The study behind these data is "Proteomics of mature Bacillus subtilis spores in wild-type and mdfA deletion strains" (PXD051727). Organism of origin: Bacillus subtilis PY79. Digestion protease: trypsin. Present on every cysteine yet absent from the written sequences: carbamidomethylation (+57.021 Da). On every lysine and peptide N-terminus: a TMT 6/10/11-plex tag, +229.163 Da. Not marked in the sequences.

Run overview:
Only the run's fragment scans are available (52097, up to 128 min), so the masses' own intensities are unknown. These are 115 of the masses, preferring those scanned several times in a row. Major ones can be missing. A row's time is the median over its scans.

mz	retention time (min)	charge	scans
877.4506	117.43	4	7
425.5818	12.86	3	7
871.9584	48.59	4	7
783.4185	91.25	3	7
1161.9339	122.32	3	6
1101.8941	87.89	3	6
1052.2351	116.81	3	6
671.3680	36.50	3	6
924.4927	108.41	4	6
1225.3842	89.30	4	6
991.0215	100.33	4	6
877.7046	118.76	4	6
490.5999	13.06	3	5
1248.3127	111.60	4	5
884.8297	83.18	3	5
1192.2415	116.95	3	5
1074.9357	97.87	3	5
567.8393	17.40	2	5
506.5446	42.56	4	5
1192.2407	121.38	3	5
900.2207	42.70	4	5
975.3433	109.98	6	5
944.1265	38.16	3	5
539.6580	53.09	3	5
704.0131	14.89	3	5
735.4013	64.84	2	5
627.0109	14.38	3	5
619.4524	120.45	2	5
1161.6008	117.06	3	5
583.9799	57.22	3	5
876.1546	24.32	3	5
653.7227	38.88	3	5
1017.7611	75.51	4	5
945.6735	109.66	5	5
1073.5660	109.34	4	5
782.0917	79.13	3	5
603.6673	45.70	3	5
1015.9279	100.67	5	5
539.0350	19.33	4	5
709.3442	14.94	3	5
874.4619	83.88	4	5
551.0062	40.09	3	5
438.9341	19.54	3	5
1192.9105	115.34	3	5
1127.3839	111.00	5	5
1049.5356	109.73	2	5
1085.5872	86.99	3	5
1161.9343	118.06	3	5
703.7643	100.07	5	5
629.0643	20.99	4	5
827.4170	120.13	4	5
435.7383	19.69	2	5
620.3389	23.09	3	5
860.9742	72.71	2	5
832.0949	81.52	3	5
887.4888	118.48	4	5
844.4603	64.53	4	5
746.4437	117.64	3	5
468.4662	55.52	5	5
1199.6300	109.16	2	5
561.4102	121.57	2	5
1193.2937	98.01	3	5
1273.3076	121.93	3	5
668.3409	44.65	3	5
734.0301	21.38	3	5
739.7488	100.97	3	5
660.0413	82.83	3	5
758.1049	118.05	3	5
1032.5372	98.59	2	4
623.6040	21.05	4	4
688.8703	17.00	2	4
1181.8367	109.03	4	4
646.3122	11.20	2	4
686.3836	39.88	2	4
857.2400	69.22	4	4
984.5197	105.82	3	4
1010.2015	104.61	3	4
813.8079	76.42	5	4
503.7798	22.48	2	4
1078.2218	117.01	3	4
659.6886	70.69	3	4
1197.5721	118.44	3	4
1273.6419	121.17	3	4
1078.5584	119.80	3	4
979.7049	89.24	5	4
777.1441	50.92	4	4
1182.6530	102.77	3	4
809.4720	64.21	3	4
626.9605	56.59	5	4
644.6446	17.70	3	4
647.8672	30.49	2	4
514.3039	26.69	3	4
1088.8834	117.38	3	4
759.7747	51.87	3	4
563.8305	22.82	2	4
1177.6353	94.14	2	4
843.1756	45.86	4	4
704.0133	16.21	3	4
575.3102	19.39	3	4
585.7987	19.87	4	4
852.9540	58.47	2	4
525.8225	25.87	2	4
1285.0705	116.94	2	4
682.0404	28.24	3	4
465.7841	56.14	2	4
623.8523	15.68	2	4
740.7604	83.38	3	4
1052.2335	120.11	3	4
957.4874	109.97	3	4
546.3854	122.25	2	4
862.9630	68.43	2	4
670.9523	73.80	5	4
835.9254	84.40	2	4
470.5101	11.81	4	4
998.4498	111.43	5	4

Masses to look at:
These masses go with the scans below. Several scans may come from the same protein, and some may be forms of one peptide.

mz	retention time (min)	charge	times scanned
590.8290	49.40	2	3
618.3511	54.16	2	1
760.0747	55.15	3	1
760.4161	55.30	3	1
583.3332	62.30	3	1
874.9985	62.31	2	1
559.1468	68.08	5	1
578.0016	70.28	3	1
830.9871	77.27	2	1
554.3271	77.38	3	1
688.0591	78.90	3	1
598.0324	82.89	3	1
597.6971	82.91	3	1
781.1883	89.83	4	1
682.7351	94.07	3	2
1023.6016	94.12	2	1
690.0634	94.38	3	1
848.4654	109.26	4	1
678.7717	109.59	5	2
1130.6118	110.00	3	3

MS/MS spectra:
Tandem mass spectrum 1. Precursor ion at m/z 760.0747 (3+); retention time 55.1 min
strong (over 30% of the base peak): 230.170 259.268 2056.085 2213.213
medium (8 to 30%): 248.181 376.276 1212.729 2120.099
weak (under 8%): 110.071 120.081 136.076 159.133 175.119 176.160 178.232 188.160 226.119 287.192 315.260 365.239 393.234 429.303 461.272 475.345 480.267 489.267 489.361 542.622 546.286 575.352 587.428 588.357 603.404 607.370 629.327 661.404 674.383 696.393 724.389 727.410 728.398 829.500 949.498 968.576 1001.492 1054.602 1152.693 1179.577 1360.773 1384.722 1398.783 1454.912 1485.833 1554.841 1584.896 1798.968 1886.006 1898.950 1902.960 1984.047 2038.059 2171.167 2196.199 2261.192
Assigned peaks: {"y1": 376.276, "y3": 588.357, "y11": 1554.841, "y13": 1798.968, "y14": 1886.006, "b1": 393.234, "b2": 480.267, "b4": 724.389, "b6": 949.498, "b14": 1902.960, "a1": 365.239, "a4": 696.393, "imm(F)": 120.081, "imm(Y)": 136.076, "cleaved tag": 230.170}
Candidate: YSPFPQIQNTERPDK (good, 90%)
Source protein: Spore germination protein A1 (gerAA, P07868)

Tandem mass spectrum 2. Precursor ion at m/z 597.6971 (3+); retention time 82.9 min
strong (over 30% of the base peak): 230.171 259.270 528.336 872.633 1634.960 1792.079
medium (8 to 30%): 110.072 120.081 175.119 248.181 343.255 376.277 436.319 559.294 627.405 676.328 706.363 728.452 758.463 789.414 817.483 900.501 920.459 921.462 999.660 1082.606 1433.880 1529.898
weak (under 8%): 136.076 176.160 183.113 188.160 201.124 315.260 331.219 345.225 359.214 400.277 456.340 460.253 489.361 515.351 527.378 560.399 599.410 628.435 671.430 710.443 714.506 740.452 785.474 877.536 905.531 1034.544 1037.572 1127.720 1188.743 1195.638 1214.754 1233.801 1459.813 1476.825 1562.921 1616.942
Assigned peaks: {"y1": 175.119, "y5++": 436.319, "b1": 359.214, "b3": 559.294, "b4": 706.363, "b6": 920.459, "y2-NH3": 515.351, "y3-NH3": 628.435, "a1": 331.219, "imm(F)": 120.081, "cleaved tag": 230.171}
Candidate: EAEFVDLLIKR (good, 90%)
Source protein: Ribose import ATP-binding protein RbsA (rbsA, P36947)

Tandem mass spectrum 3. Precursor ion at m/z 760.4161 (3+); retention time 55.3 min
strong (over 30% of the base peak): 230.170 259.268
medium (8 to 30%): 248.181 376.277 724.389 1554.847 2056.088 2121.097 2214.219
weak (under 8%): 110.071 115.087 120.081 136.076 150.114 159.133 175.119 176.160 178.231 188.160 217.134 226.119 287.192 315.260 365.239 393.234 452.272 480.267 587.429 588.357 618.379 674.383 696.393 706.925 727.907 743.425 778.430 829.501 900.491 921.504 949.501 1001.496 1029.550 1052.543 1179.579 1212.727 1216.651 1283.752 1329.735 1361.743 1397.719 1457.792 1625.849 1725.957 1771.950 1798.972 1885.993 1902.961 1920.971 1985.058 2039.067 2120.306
Assigned peaks: {"y1": 376.277, "y3": 588.357, "y8": 1216.651, "y9": 1329.735, "y10": 1457.792, "y11": 1554.847, "y13": 1798.972, "y14": 1885.993, "b1": 393.234, "b2": 480.267, "b4": 724.389, "b6": 949.501, "b14": 1902.961, "a1": 365.239, "a2": 452.272, "a4": 696.393, "a6": 921.504, "imm(F)": 120.081, "imm(Y)": 136.076, "cleaved tag": 230.170}
Candidate: YSPFPQIQNTERPDK as its M+1 isotope (firm, 99%)
Source protein: Spore germination protein A1 (gerAA, P07868)

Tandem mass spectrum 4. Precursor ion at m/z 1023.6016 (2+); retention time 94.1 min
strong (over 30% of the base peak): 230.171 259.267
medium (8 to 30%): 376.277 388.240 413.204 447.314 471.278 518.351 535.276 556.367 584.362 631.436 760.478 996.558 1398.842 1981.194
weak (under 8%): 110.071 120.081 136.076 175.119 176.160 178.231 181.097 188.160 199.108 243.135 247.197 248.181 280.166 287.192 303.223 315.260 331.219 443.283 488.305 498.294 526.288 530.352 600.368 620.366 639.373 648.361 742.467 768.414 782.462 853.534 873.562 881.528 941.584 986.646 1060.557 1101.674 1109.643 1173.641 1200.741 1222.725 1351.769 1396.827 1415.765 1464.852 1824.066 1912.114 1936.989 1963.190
Assigned peaks: {"y1": 376.277, "y2": 447.314, "y3": 518.351, "y4": 631.436, "y5": 760.478, "y6": 873.562, "y7": 986.646, "y8": 1101.674, "y9": 1200.741, "y11": 1398.842, "b1": 331.219, "b2": 388.240, "b3": 535.276, "b4": 648.361, "b8": 1060.557, "b9": 1173.641, "b11": 1415.765, "y5-H2O": 742.467, "b3-CH4SO": 471.278, "b4-CH4SO": 584.362, "b6-CH4SO": 782.462, "b7-CH4SO": 881.528, "b8-CH4SO": 996.558, "b9-CH4SO": 1109.643, "b10-CH4SO": 1222.725, "b11-CH4SO": 1351.769, "b12-CH4SO": 1464.852, "a1": 303.223, "a4": 620.366, "int. PTVD": 413.204, "int. PTVDI": 526.288, "int. PTVDII": 639.373, "cleaved tag": 230.171}
Candidate: TGM[Oxidation]LPTVDIIELAAK (firm, 99%)
Source protein: Pyridoxine kinase (pdxK, P39610)

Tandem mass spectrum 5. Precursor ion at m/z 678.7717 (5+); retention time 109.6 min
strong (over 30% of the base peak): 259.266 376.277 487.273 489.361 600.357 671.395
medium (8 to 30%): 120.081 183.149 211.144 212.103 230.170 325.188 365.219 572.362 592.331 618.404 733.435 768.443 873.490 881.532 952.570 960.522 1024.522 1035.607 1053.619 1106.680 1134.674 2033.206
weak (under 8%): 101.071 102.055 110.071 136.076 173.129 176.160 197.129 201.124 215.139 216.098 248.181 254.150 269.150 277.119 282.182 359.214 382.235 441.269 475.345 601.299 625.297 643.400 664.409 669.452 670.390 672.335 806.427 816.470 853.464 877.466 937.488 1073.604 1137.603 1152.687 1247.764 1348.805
Assigned peaks: {"y1": 376.277, "y2": 489.361, "y3": 618.404, "y4": 733.435, "y6": 937.488, "y7": 1024.522, "y8": 1137.603, "b1": 359.214, "b2": 487.273, "b3": 600.357, "b4": 671.395, "b5": 768.443, "b6": 881.532, "b7": 952.570, "b8": 1053.619, "b9": 1152.687, "y5-CH4SO": 816.470, "y6-CH4SO": 873.490, "y7-CH4SO": 960.522, "y8-CH4SO": 1073.604, "b8-H2O": 1035.607, "b9-H2O": 1134.674, "b10-H2O": 1247.764, "b11-H2O": 1348.805, "a3": 572.362, "a4": 643.400, "int. TV-CO": 173.129, "int. PL-CO": 183.149, "int. IT-H2O": 197.129, "int. TV": 201.124, "int. PL": 211.144, "int. PN": 212.103, "int. IT": 215.139, "int. SQ": 216.098, "int. FE": 277.119, "int. LAP": 282.182, "int. PNL": 325.188, "int. PNLFE": 601.299, "int. PNLFEA": 672.335, "imm(Q)": 101.071, "imm(E)": 102.055, "imm(F)": 120.081, "cleaved tag": 230.170}
Candidate: EQLAPLATVITPNLFEASQLSGM[Oxidation]DELK (firm, 99%)
Source protein: Pyridoxine kinase (pdxK, P39610)

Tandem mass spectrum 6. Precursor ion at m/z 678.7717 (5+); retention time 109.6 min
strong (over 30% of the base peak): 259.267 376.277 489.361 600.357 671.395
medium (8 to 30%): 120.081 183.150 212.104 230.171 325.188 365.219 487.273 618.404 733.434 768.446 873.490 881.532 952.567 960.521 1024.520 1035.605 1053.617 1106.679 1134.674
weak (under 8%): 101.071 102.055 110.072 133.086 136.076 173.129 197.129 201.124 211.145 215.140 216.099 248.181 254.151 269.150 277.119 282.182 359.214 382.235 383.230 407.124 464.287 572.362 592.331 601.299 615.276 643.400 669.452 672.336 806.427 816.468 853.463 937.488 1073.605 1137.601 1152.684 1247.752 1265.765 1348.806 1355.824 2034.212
The same precursor as scan 5 and at about the same time. Shared peaks include scan 5's b9, y1, y2, y3, y4, y6, y7 and y8.
Assigned peaks: {"y1": 376.277, "y2": 489.361, "y3": 618.404, "y4": 733.434, "y6": 937.488, "y7": 1024.520, "y8": 1137.601, "b1": 359.214, "b2": 487.273, "b3": 600.357, "b4": 671.395, "b5": 768.446, "b6": 881.532, "b7": 952.567, "b8": 1053.617, "b9": 1152.684, "b10": 1265.765, "y5-CH4SO": 816.468, "y6-CH4SO": 873.490, "y7-CH4SO": 960.521, "y8-CH4SO": 1073.605, "b8-H2O": 1035.605, "b9-H2O": 1134.674, "b10-H2O": 1247.752, "b11-H2O": 1348.806, "a3": 572.362, "a4": 643.400, "int. TV-CO": 173.129, "int. PL-CO": 183.150, "int. IT-H2O": 197.129, "int. TV": 201.124, "int. PL": 211.145, "int. PN": 212.104, "int. IT": 215.140, "int. SQ": 216.099, "int. FE": 277.119, "int. LAP": 282.182, "int. PNL": 325.188, "int. PLAT": 383.230, "int. SGM[Oxidation]D": 407.124, "int. PNLFE": 601.299, "int. PNLFEA": 672.336, "imm(Q)": 101.071, "imm(E)": 102.055, "imm(F)": 120.081, "cleaved tag": 230.171}
Candidate: EQLAPLATVITPNLFEASQLSGM[Oxidation]DELK (firm, 99%)
Source protein: Pyridoxine kinase (pdxK, P39610)

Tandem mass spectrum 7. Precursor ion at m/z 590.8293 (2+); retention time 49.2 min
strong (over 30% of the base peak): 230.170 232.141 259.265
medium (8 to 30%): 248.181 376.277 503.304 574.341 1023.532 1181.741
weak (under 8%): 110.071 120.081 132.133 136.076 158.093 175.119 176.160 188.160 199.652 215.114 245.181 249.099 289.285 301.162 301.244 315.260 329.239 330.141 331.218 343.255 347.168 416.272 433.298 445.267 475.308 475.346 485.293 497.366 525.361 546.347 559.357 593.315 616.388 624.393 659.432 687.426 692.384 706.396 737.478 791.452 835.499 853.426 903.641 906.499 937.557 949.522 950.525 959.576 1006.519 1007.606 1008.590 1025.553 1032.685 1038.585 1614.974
Assigned peaks: {"y1": 175.119, "y2": 232.141, "y3": 347.168, "b1": 329.239, "b2": 416.272, "b3": 503.304, "b4": 574.341, "b5": 687.426, "b7": 949.522, "y1-NH3": 158.093, "y2-NH3": 215.114, "y3-NH3": 330.141, "b3-H2O": 485.293, "a1": 301.244, "a3": 475.308, "a4": 546.347, "a5": 659.432, "imm(F)": 120.081, "cleaved tag": 230.170}
Candidate: VSSALFN[Deamidated]GR (firm, 99%)
Source protein: Spore germination protein A1 (gerAA, P07868)

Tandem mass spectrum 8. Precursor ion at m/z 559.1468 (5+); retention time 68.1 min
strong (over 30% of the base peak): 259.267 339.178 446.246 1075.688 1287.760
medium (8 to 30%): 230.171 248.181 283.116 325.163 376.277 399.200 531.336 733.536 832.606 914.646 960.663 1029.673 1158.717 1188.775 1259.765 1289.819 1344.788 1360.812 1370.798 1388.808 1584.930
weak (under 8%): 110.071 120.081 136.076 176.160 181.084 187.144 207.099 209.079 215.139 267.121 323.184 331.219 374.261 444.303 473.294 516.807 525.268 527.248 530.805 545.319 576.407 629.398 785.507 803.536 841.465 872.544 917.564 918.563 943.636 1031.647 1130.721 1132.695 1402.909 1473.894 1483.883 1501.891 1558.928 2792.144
Assigned peaks: {"y1": 376.277, "y2": 733.536, "y3": 832.606, "y4": 960.663, "y5": 1075.688, "y6": 1188.775, "y7": 1289.819, "y8": 1402.909, "b1": 331.219, "b2": 444.303, "b4": 914.646, "b5": 1029.673, "b6": 1158.717, "b7": 1287.760, "b8": 1388.808, "b9": 1501.891, "y4-NH3": 943.636, "b8-H2O": 1370.798, "b9-H2O": 1483.883, "b10-H2O": 1584.930, "a6": 1130.721, "a7": 1259.765, "a8": 1360.812, "a9": 1473.894, "int. TL-CO": 187.144, "int. TL": 215.139, "int. KD": 473.294, "cleaved tag": 230.171}
Candidate: TLIKDEETLTLDQVKK as its M+1 isotope (firm, 99%)
Source protein: Spore germination protein A1 (gerAA, P07868)

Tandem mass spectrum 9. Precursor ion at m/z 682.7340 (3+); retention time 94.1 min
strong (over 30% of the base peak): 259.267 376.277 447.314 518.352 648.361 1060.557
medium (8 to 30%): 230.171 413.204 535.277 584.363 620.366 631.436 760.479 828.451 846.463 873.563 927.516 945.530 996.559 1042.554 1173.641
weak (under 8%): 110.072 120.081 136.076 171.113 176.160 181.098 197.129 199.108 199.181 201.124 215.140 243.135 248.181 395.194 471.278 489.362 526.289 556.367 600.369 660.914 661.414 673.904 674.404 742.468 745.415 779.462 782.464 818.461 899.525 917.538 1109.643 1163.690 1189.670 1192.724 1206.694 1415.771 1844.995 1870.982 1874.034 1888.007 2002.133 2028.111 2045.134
The same neutral mass as scan 4, in a different charge state and at about the same time. Shared peaks include that scan's b9, b11, y1, y2, y3, y4, y5 and y6.
Assigned peaks: {"y1": 376.277, "y2": 447.314, "y3": 518.352, "y4": 631.436, "y5": 760.479, "y6": 873.563, "b3": 535.277, "b4": 648.361, "b5": 745.415, "b6": 846.463, "b7": 945.530, "b8": 1060.557, "b9": 1173.641, "b11": 1415.771, "y5-H2O": 742.468, "b3-CH4SO": 471.278, "b4-CH4SO": 584.363, "b6-CH4SO": 782.464, "b6-H2O": 828.451, "b7-H2O": 927.516, "b8-CH4SO": 996.559, "b8-H2O": 1042.554, "b9-CH4SO": 1109.643, "a4": 620.366, "a7": 917.538, "int. PT-CO": 171.113, "int. PT-H2O": 181.098, "int. PT": 199.108, "int. TV": 201.124, "int. IE-CO": 215.140, "int. IE": 243.135, "int. PTVD": 413.204, "int. PTVDI": 526.289, "cleaved tag": 230.171}
Candidate: TGM[Oxidation]LPTVDIIELAAK (firm, 99%)
Source protein: Pyridoxine kinase (pdxK, P39610)

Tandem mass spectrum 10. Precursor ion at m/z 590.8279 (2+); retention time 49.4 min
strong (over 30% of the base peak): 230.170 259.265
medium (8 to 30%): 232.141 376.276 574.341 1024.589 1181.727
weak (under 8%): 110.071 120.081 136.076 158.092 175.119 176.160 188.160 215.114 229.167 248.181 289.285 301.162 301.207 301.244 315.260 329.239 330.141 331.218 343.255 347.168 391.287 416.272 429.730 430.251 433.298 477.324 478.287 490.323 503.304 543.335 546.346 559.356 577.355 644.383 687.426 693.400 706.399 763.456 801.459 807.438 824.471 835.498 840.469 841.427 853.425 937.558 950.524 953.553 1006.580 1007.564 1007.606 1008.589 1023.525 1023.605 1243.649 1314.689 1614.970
Same precursor as scan 7 and at about the same time. Recurring here: that scan's b1, b2, b3, b4, b5, y1, y2 and y3.
Assigned peaks: {"y1": 175.119, "y2": 232.141, "y3": 347.168, "b1": 329.239, "b2": 416.272, "b3": 503.304, "b4": 574.341, "b5": 687.426, "y1-NH3": 158.092, "y2-NH3": 215.114, "y3-NH3": 330.141, "a1": 301.244, "a4": 546.346, "imm(F)": 120.081, "cleaved tag": 230.170}
Candidate: VSSALFN[Deamidated]GR (firm, 99%)
Source protein: Spore germination protein A1 (gerAA, P07868)

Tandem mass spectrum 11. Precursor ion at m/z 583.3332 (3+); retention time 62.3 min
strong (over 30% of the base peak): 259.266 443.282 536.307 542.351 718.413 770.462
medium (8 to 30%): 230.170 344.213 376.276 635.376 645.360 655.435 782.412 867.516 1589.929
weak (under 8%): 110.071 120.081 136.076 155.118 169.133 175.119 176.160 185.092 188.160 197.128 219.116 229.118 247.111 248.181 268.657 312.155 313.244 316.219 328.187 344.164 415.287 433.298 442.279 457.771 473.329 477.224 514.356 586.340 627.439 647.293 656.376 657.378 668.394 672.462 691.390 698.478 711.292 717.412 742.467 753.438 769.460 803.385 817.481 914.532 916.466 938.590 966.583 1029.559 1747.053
Assigned peaks: {"y1": 376.276, "y2": 536.307, "y2++": 268.657, "y3": 635.376, "y4": 782.412, "b1": 344.213, "b2": 443.282, "b3": 542.351, "b4": 655.435, "b5": 770.462, "b6": 867.516, "b7": 966.583, "y4-CH4SO": 718.413, "y5-CH4SO": 817.481, "y6-CH4SO": 914.532, "y7-CH4SO": 1029.559, "b5-NH3": 753.438, "a1": 316.219, "a2": 415.287, "a3": 514.356, "a4": 627.439, "a5": 742.467, "a7": 938.590, "int. PV-CO": 169.133, "int. PV": 197.128, "int. VM[Oxidation]-CO": 219.116, "int. ID": 229.118, "int. VM[Oxidation]": 247.111, "int. DPV": 312.155, "int. VID": 328.187, "int. PVM[Oxidation]": 344.164, "cleaved tag": 230.170}
Candidate: NVVIDPVM[Oxidation]VCK (firm, 99%)
Source protein: Pyridoxine kinase (pdxK, P39610)

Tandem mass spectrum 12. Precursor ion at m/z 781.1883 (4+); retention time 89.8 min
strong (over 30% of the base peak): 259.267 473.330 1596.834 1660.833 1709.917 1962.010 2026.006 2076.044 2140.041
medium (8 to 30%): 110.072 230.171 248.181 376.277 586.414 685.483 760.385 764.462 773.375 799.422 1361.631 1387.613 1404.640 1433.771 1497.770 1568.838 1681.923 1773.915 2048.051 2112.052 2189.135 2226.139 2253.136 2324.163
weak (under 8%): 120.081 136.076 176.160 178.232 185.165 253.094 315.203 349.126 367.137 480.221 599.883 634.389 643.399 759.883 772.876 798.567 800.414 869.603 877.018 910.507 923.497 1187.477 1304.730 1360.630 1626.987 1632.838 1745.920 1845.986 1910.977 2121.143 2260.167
Assigned peaks: {"y1": 376.277, "y2": 473.330, "y3": 586.414, "y4": 685.483, "y5": 798.567, "y6": 869.603, "b8": 1497.770, "b9": 1660.833, "b10": 1773.915, "b11": 1910.977, "b12": 2026.006, "b13": 2140.041, "b14": 2253.136, "b15": 2324.163, "b7-CH4SO": 1304.730, "b8-CH4SO": 1433.771, "b9-CH4SO": 1596.834, "b10-CH4SO": 1709.917, "b12-CH4SO": 1962.010, "b13-CH4SO": 2076.044, "b14-CH4SO": 2189.135, "b15-CH4SO": 2260.167, "a9": 1632.838, "a10": 1745.920, "a13": 2112.052, "int. HD": 253.094, "int. HDN": 367.137, "int. IHDN": 480.221, "imm(H)": 110.072, "imm(F)": 120.081, "imm(Y)": 136.076, "cleaved tag": 230.171}
Candidate: M[Oxidation]EQTEFKEYIHDNLALVLPK (firm, 99%)
Source protein: Spore germination protein A1 (gerAA, P07868)

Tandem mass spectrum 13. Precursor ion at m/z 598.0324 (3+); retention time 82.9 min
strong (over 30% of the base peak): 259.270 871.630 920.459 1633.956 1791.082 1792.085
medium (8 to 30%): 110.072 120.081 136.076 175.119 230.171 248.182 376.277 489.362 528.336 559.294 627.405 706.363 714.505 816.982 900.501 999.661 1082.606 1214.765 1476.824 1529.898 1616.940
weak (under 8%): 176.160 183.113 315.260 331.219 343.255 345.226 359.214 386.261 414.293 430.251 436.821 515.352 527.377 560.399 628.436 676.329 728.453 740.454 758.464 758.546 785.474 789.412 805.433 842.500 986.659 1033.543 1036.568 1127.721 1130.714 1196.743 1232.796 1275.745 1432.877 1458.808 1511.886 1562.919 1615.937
Assigned peaks: {"y1": 175.119, "y4": 758.546, "y5": 871.630, "y6": 986.659, "y8": 1232.796, "y10": 1432.877, "b1": 359.214, "b2": 430.251, "b3": 559.294, "b4": 706.363, "b5": 805.433, "b6": 920.459, "b7": 1033.543, "y2-NH3": 515.352, "y3-NH3": 628.436, "a1": 331.219, "parent": 1791.082, "imm(F)": 120.081, "cleaved tag": 230.171, "parent isotope": 1792.085}
Candidate: EAEFVDLLIKR as its M+1 isotope (firm, 99%)
Source protein: Ribose import ATP-binding protein RbsA (rbsA, P36947)

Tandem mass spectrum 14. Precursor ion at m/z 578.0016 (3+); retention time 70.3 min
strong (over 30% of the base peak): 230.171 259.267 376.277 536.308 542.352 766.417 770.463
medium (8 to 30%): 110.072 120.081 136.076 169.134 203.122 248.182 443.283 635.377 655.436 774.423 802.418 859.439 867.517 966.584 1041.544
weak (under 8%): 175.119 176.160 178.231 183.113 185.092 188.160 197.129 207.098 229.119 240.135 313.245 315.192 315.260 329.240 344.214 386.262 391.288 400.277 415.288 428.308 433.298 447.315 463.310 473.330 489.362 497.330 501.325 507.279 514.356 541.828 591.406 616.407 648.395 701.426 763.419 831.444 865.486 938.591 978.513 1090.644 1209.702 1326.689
Compared with scan 11, the neutral mass is about 15.99 Da lighter. Recurring here: scan 11's b3, b4, b5, b6, b7, y1, y2 and y3. Moved by the same mass: scan 11's y4 to 766.417.
Assigned peaks: {"y1": 376.277, "y2": 536.308, "y3": 635.377, "y4": 766.417, "y5": 865.486, "b1": 344.214, "b2": 443.283, "b3": 542.352, "b4": 655.436, "b5": 770.463, "b6": 867.517, "b7": 966.584, "a2": 415.288, "a3": 514.356, "a7": 938.591, "int. PV-CO": 169.134, "int. PV": 197.129, "int. ID": 229.119, "cleaved tag": 230.171}
Candidate: NVVIDPVMVCK (firm, 99%)
Source protein: Pyridoxine kinase (pdxK, P39610)

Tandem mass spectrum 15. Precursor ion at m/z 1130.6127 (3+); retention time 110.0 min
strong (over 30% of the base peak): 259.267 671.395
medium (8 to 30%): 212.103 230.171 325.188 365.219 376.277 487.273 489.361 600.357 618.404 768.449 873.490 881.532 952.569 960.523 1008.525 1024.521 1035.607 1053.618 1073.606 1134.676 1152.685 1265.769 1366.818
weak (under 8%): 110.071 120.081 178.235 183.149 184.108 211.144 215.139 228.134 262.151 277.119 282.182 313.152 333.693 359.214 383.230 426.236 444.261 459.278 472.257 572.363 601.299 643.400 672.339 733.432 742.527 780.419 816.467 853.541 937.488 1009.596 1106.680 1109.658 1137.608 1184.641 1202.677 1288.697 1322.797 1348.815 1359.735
Same neutral mass as scan 5, in a different charge state and at about the same time. Shared peaks include that scan's b9, y1, y2, y3, y4, y6, y7 and y8.
Assigned peaks: {"y1": 376.277, "y2": 489.361, "y3": 618.404, "y4": 733.432, "y6": 937.488, "y7": 1024.521, "y8": 1137.608, "b1": 359.214, "b2": 487.273, "b3": 600.357, "b4": 671.395, "b5": 768.449, "b6": 881.532, "b7": 952.569, "b8": 1053.618, "b9": 1152.685, "b10": 1265.769, "b11": 1366.818, "y5-CH4SO": 816.467, "y6-CH4SO": 873.490, "y7-CH4SO": 960.523, "y8-CH4SO": 1073.606, "y10-CH4SO": 1288.697, "y11-CH4SO": 1359.735, "b8-H2O": 1035.607, "b9-H2O": 1134.676, "b11-H2O": 1348.815, "a2": 459.278, "a3": 572.363, "a4": 643.400, "a6": 853.541, "int. PL-CO": 183.149, "int. PN-CO": 184.108, "int. PL": 211.144, "int. PN": 212.103, "int. IT": 215.139, "int. NL": 228.134, "int. FE": 277.119, "int. LAP": 282.182, "int. TPN": 313.152, "int. PNL": 325.188, "int. PLAT": 383.230, "int. ITPN": 426.236, "int. PNLF": 472.257, "int. PNLFE": 601.299, "int. PNLFEA": 672.339, "imm(F)": 120.081, "cleaved tag": 230.171}
Candidate: EQLAPLATVITPNLFEASQLSGM[Oxidation]DELK (firm, 99%)
Source protein: Pyridoxine kinase (pdxK, P39610)

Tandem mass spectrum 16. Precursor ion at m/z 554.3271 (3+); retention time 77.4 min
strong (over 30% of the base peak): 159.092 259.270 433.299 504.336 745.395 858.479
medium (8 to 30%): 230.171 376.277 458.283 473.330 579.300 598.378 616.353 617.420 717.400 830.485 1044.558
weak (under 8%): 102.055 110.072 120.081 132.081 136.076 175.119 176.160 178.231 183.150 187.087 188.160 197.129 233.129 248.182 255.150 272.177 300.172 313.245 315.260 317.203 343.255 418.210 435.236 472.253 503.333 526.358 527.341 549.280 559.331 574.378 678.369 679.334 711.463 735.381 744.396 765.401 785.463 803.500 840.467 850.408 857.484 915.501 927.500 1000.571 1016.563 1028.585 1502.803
Assigned peaks: {"y1": 376.277, "y2": 433.299, "y3": 504.336, "y4": 617.420, "y5": 803.500, "b1": 343.255, "b2": 458.283, "b3": 559.331, "b4": 616.353, "b5": 745.395, "b6": 858.479, "b7": 1044.558, "b6-H2O": 840.467, "a1": 315.260, "a5": 717.400, "a6": 830.485, "a7": 1016.563, "int. IW-CO": 272.177, "int. IW": 300.172, "imm(E)": 102.055, "imm(W)": 159.092, "cleaved tag": 230.171}
Candidate: LDTGEIWIAGK (firm, 99%)
Source protein: Ribose import ATP-binding protein RbsA (rbsA, P36947)

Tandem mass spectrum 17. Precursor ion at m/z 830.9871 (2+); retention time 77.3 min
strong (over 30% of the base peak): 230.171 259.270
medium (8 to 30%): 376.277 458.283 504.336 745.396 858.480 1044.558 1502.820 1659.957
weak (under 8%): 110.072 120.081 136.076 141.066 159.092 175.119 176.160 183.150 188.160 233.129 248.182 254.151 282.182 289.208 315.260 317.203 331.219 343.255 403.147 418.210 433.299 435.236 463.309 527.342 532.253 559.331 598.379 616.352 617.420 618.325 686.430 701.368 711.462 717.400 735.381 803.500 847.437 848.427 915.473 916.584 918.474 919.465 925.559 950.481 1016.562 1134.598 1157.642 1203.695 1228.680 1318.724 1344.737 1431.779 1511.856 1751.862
Same neutral mass as scan 16, in a different charge state and at about the same time. Recurring here: that scan's b5, b6, b7, y1, y2, y3, y4 and y5.
Assigned peaks: {"y1": 376.277, "y2": 433.299, "y3": 504.336, "y4": 617.420, "y5": 803.500, "y6": 916.584, "y9": 1203.695, "y10": 1318.724, "b1": 343.255, "b2": 458.283, "b3": 559.331, "b4": 616.352, "b5": 745.396, "b6": 858.480, "b7": 1044.558, "b8": 1157.642, "b9": 1228.680, "a1": 315.260, "a5": 717.400, "a7": 1016.562, "int. DTGE": 403.147, "imm(W)": 159.092, "cleaved tag": 230.171}
Candidate: LDTGEIWIAGK (firm, 99%)
Source protein: Ribose import ATP-binding protein RbsA (rbsA, P36947)

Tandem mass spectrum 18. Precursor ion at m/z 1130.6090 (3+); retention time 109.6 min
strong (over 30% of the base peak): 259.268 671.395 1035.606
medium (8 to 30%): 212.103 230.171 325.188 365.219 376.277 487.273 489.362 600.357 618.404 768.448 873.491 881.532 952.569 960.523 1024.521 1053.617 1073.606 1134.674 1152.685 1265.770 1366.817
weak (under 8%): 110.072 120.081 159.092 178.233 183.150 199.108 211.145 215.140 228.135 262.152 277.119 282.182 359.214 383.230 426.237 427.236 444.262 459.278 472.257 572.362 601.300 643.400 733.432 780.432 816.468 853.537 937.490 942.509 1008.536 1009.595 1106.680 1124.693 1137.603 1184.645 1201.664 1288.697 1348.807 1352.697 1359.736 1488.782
The same precursor as scan 15 and at about the same time. Shared peaks include scan 15's b11, y1, y2, y3, y4, y6, y7 and y8.
Assigned peaks: {"y1": 376.277, "y2": 489.362, "y3": 618.404, "y4": 733.432, "y6": 937.490, "y7": 1024.521, "y8": 1137.603, "y10": 1352.697, "b1": 359.214, "b2": 487.273, "b3": 600.357, "b4": 671.395, "b5": 768.448, "b6": 881.532, "b7": 952.569, "b8": 1053.617, "b9": 1152.685, "b10": 1265.770, "b11": 1366.817, "y5-CH4SO": 816.468, "y6-CH4SO": 873.491, "y7-CH4SO": 960.523, "y8-CH4SO": 1073.606, "y9-CH4SO": 1201.664, "y10-CH4SO": 1288.697, "y11-CH4SO": 1359.736, "y12-CH4SO": 1488.782, "b8-H2O": 1035.606, "b9-H2O": 1134.674, "b11-H2O": 1348.807, "a2": 459.278, "a3": 572.362, "a4": 643.400, "a6": 853.537, "a9": 1124.693, "int. PL-CO": 183.150, "int. TP": 199.108, "int. PL": 211.145, "int. PN": 212.103, "int. IT": 215.140, "int. NL": 228.135, "int. FE": 277.119, "int. LAP": 282.182, "int. PNL": 325.188, "int. PLAT": 383.230, "int. ITPN": 426.237, "int. PNLF": 472.257, "int. PNLFE": 601.300, "imm(F)": 120.081, "cleaved tag": 230.171}
Candidate: EQLAPLATVITPNLFEASQLSGM[Oxidation]DELK (firm, 99%)
Source protein: Pyridoxine kinase (pdxK, P39610)

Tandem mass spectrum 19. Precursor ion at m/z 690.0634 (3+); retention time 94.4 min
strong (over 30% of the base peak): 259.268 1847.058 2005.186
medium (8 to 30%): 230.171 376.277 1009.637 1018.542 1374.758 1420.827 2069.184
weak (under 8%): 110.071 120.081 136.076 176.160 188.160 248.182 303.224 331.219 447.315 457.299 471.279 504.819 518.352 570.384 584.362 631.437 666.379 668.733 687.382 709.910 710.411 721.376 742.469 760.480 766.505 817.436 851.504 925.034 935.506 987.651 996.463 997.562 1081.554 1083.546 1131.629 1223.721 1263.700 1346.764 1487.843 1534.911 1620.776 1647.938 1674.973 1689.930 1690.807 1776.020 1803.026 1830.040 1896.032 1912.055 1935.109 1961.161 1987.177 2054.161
Assigned peaks: {"y1": 376.277, "y2": 447.315, "y3": 518.352, "y4": 631.437, "y7++": 504.819, "y11": 1420.827, "b1": 331.219, "b3-CH4SO": 471.279, "b4-CH4SO": 584.362, "a1": 303.224, "parent-CH4SO+++": 668.733, "cleaved tag": 230.171}
Candidate: TGM[Oxidation]LPTVDIIELAAK + a sodium ion in place of a proton (+21.982 Da) (site open) (tentative, 40%)
Source protein: Pyridoxine kinase (pdxK, P39610), if the peptide is right

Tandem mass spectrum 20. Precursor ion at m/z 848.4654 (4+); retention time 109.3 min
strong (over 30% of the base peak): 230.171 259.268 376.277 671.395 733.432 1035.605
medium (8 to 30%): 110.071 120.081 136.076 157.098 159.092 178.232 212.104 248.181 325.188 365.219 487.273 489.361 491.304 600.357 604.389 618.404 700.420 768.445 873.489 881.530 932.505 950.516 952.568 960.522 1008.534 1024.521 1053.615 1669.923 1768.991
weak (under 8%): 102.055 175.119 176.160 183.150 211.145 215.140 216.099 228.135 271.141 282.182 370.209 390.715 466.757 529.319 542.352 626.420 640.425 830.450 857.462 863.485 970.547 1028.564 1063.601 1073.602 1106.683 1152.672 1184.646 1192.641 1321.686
Assigned peaks: {"y1": 376.277, "y2": 489.361, "y3": 618.404, "y4": 733.432, "y7": 1024.521, "b2": 487.273, "b3": 600.357, "b4": 671.395, "b5": 768.445, "b6": 881.530, "b7": 952.568, "b8": 1053.615, "y6-CH4SO": 873.489, "y7-CH4SO": 960.522, "y8-CH4SO": 1073.602, "b8-H2O": 1035.605, "int. PL-CO": 183.150, "int. PL": 211.145, "int. PN": 212.104, "int. IT": 215.140, "int. SQ": 216.099, "int. NL": 228.135, "int. LAP": 282.182, "int. PNL": 325.188, "imm(E)": 102.055, "imm(F)": 120.081, "cleaved tag": 230.171}
Candidate: EQLAPLATVITPNLFEASQLSGM[Oxidation]DELK as its M+1 isotope (good, 95%)
Source protein: Pyridoxine kinase (pdxK, P39610)

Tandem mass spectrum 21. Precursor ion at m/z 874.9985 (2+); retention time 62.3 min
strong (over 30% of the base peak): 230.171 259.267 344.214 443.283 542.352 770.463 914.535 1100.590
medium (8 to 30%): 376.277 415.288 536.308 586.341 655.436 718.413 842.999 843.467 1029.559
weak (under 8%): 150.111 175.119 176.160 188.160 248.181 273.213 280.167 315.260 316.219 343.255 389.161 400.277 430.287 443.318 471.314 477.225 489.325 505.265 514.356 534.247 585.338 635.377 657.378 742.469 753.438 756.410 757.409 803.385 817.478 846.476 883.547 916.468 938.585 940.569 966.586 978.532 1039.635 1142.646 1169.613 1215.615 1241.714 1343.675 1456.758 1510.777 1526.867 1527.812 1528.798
Assigned peaks: {"y1": 376.277, "y2": 536.308, "y3": 635.377, "y6": 978.532, "b1": 344.214, "b2": 443.283, "b3": 542.352, "b4": 655.436, "b5": 770.463, "b7": 966.586, "y4-CH4SO": 718.413, "y5-CH4SO": 817.478, "y6-CH4SO": 914.535, "y7-CH4SO": 1029.559, "y8-CH4SO": 1142.646, "y9-CH4SO": 1241.714, "b5-NH3": 753.438, "a1": 316.219, "a2": 415.288, "a3": 514.356, "a5": 742.469, "a7": 938.585, "cleaved tag": 230.171}
Candidate: NVVIDPVM[Oxidation]VCK as its M+1 isotope (firm, 99%)
Source protein: Pyridoxine kinase (pdxK, P39610)

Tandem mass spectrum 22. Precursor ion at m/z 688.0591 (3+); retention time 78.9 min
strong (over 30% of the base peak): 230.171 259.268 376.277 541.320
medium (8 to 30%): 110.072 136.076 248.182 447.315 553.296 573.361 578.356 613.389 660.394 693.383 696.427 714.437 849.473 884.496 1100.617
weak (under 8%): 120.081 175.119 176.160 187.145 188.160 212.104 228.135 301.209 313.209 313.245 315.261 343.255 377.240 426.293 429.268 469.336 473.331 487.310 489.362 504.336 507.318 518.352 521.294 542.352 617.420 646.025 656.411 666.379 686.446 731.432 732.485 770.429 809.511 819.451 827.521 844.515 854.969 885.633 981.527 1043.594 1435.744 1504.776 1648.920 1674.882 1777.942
Assigned peaks: {"y1": 376.277, "y2": 507.318, "y3": 578.356, "y4": 693.383, "y6": 849.473, "b1": 301.209, "b2": 429.268, "b3": 542.352, "b4": 613.389, "b5": 714.437, "b6": 827.521, "b8": 1043.594, "b9": 1100.617, "b5-H2O": 696.427, "b6-H2O": 809.511, "a5": 686.446, "int. GIG": 228.135, "cleaved tag": 230.171}
Candidate: AQLATITDGIGVDAMK (firm, 99%)
Source protein: Pyridoxine kinase (pdxK, P39610)

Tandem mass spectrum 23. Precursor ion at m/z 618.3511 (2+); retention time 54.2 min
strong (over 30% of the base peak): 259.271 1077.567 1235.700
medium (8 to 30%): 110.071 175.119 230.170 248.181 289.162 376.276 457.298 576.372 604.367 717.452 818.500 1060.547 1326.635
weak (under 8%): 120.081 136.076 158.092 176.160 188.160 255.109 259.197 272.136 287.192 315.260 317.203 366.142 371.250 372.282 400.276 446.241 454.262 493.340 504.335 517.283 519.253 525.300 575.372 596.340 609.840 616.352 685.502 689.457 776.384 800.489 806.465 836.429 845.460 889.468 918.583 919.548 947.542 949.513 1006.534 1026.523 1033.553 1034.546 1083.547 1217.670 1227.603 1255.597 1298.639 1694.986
Assigned peaks: {"y1": 175.119, "y2": 289.162, "y4": 519.253, "y7": 836.429, "y8": 949.513, "b1": 287.192, "b2": 400.276, "b3": 457.298, "b4": 604.367, "b5": 717.452, "b6": 818.500, "b7": 947.542, "y1-NH3": 158.092, "y2-NH3": 272.136, "b6-H2O": 800.489, "a1": 259.197, "a2": 372.282, "a4": 576.372, "a5": 689.457, "a7": 919.548, "parent-NH3++": 609.840, "parent": 1235.700, "imm(F)": 120.081, "cleaved tag": 230.170}
Candidate: GLGFITENR (firm, 99%)
Source protein: Ribose import ATP-binding protein RbsA (rbsA, P36947)

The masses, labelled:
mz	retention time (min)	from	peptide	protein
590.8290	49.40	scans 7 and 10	VSSALFN[Deamidated]GR	gerAA
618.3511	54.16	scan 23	GLGFITENR	rbsA
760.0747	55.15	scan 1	YSPFPQIQNTERPDK	gerAA
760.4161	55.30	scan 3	YSPFPQIQNTERPDK as its M+1 isotope	gerAA
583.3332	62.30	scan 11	NVVIDPVM[Oxidation]VCK	pdxK
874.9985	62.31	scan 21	NVVIDPVM[Oxidation]VCK as its M+1 isotope	pdxK
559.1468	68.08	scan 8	TLIKDEETLTLDQVKK as its M+1 isotope	gerAA
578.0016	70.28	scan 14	NVVIDPVMVCK	pdxK
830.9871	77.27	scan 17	LDTGEIWIAGK	rbsA
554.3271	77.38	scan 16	LDTGEIWIAGK	rbsA
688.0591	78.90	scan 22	AQLATITDGIGVDAMK	pdxK
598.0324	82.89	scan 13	EAEFVDLLIKR as its M+1 isotope	rbsA
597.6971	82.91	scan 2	EAEFVDLLIKR	rbsA
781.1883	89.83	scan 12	M[Oxidation]EQTEFKEYIHDNLALVLPK	gerAA
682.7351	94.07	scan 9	TGM[Oxidation]LPTVDIIELAAK	pdxK
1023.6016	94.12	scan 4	TGM[Oxidation]LPTVDIIELAAK	pdxK
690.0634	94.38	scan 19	TGM[Oxidation]LPTVDIIELAAK, carrying a sodium ion in place of a proton (+21.982 Da) at an undetermined site (only a guess)	pdxK, if the peptide is right
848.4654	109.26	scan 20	EQLAPLATVITPNLFEASQLSGM[Oxidation]DELK as its M+1 isotope	pdxK
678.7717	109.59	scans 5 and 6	EQLAPLATVITPNLFEASQLSGM[Oxidation]DELK	pdxK
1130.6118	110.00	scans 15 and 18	EQLAPLATVITPNLFEASQLSGM[Oxidation]DELK	pdxK

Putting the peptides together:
- Scans 1, 3, 7, 8, 10 and 12: 4 peptides of Spore germination protein A1 (gerAA, P07868). These scans cover residues 1-20, 60-75 and 218-241 of its 482 residues.
- Scans 2, 13, 16, 17 and 23: 3 peptides of Ribose import ATP-binding protein RbsA (rbsA, P36947). These scans cover residues 303-313, 327-335 and 369-379 of its 493 residues.
- Scans 4, 5, 6, 9, 11, 14, 15, 18, 20, 21 and 22: 4 peptides of Pyridoxine kinase (pdxK, P39610). These scans cover residues 64-94, 103-113 and 129-155 of its 271 residues. Scan 19 may belong here too.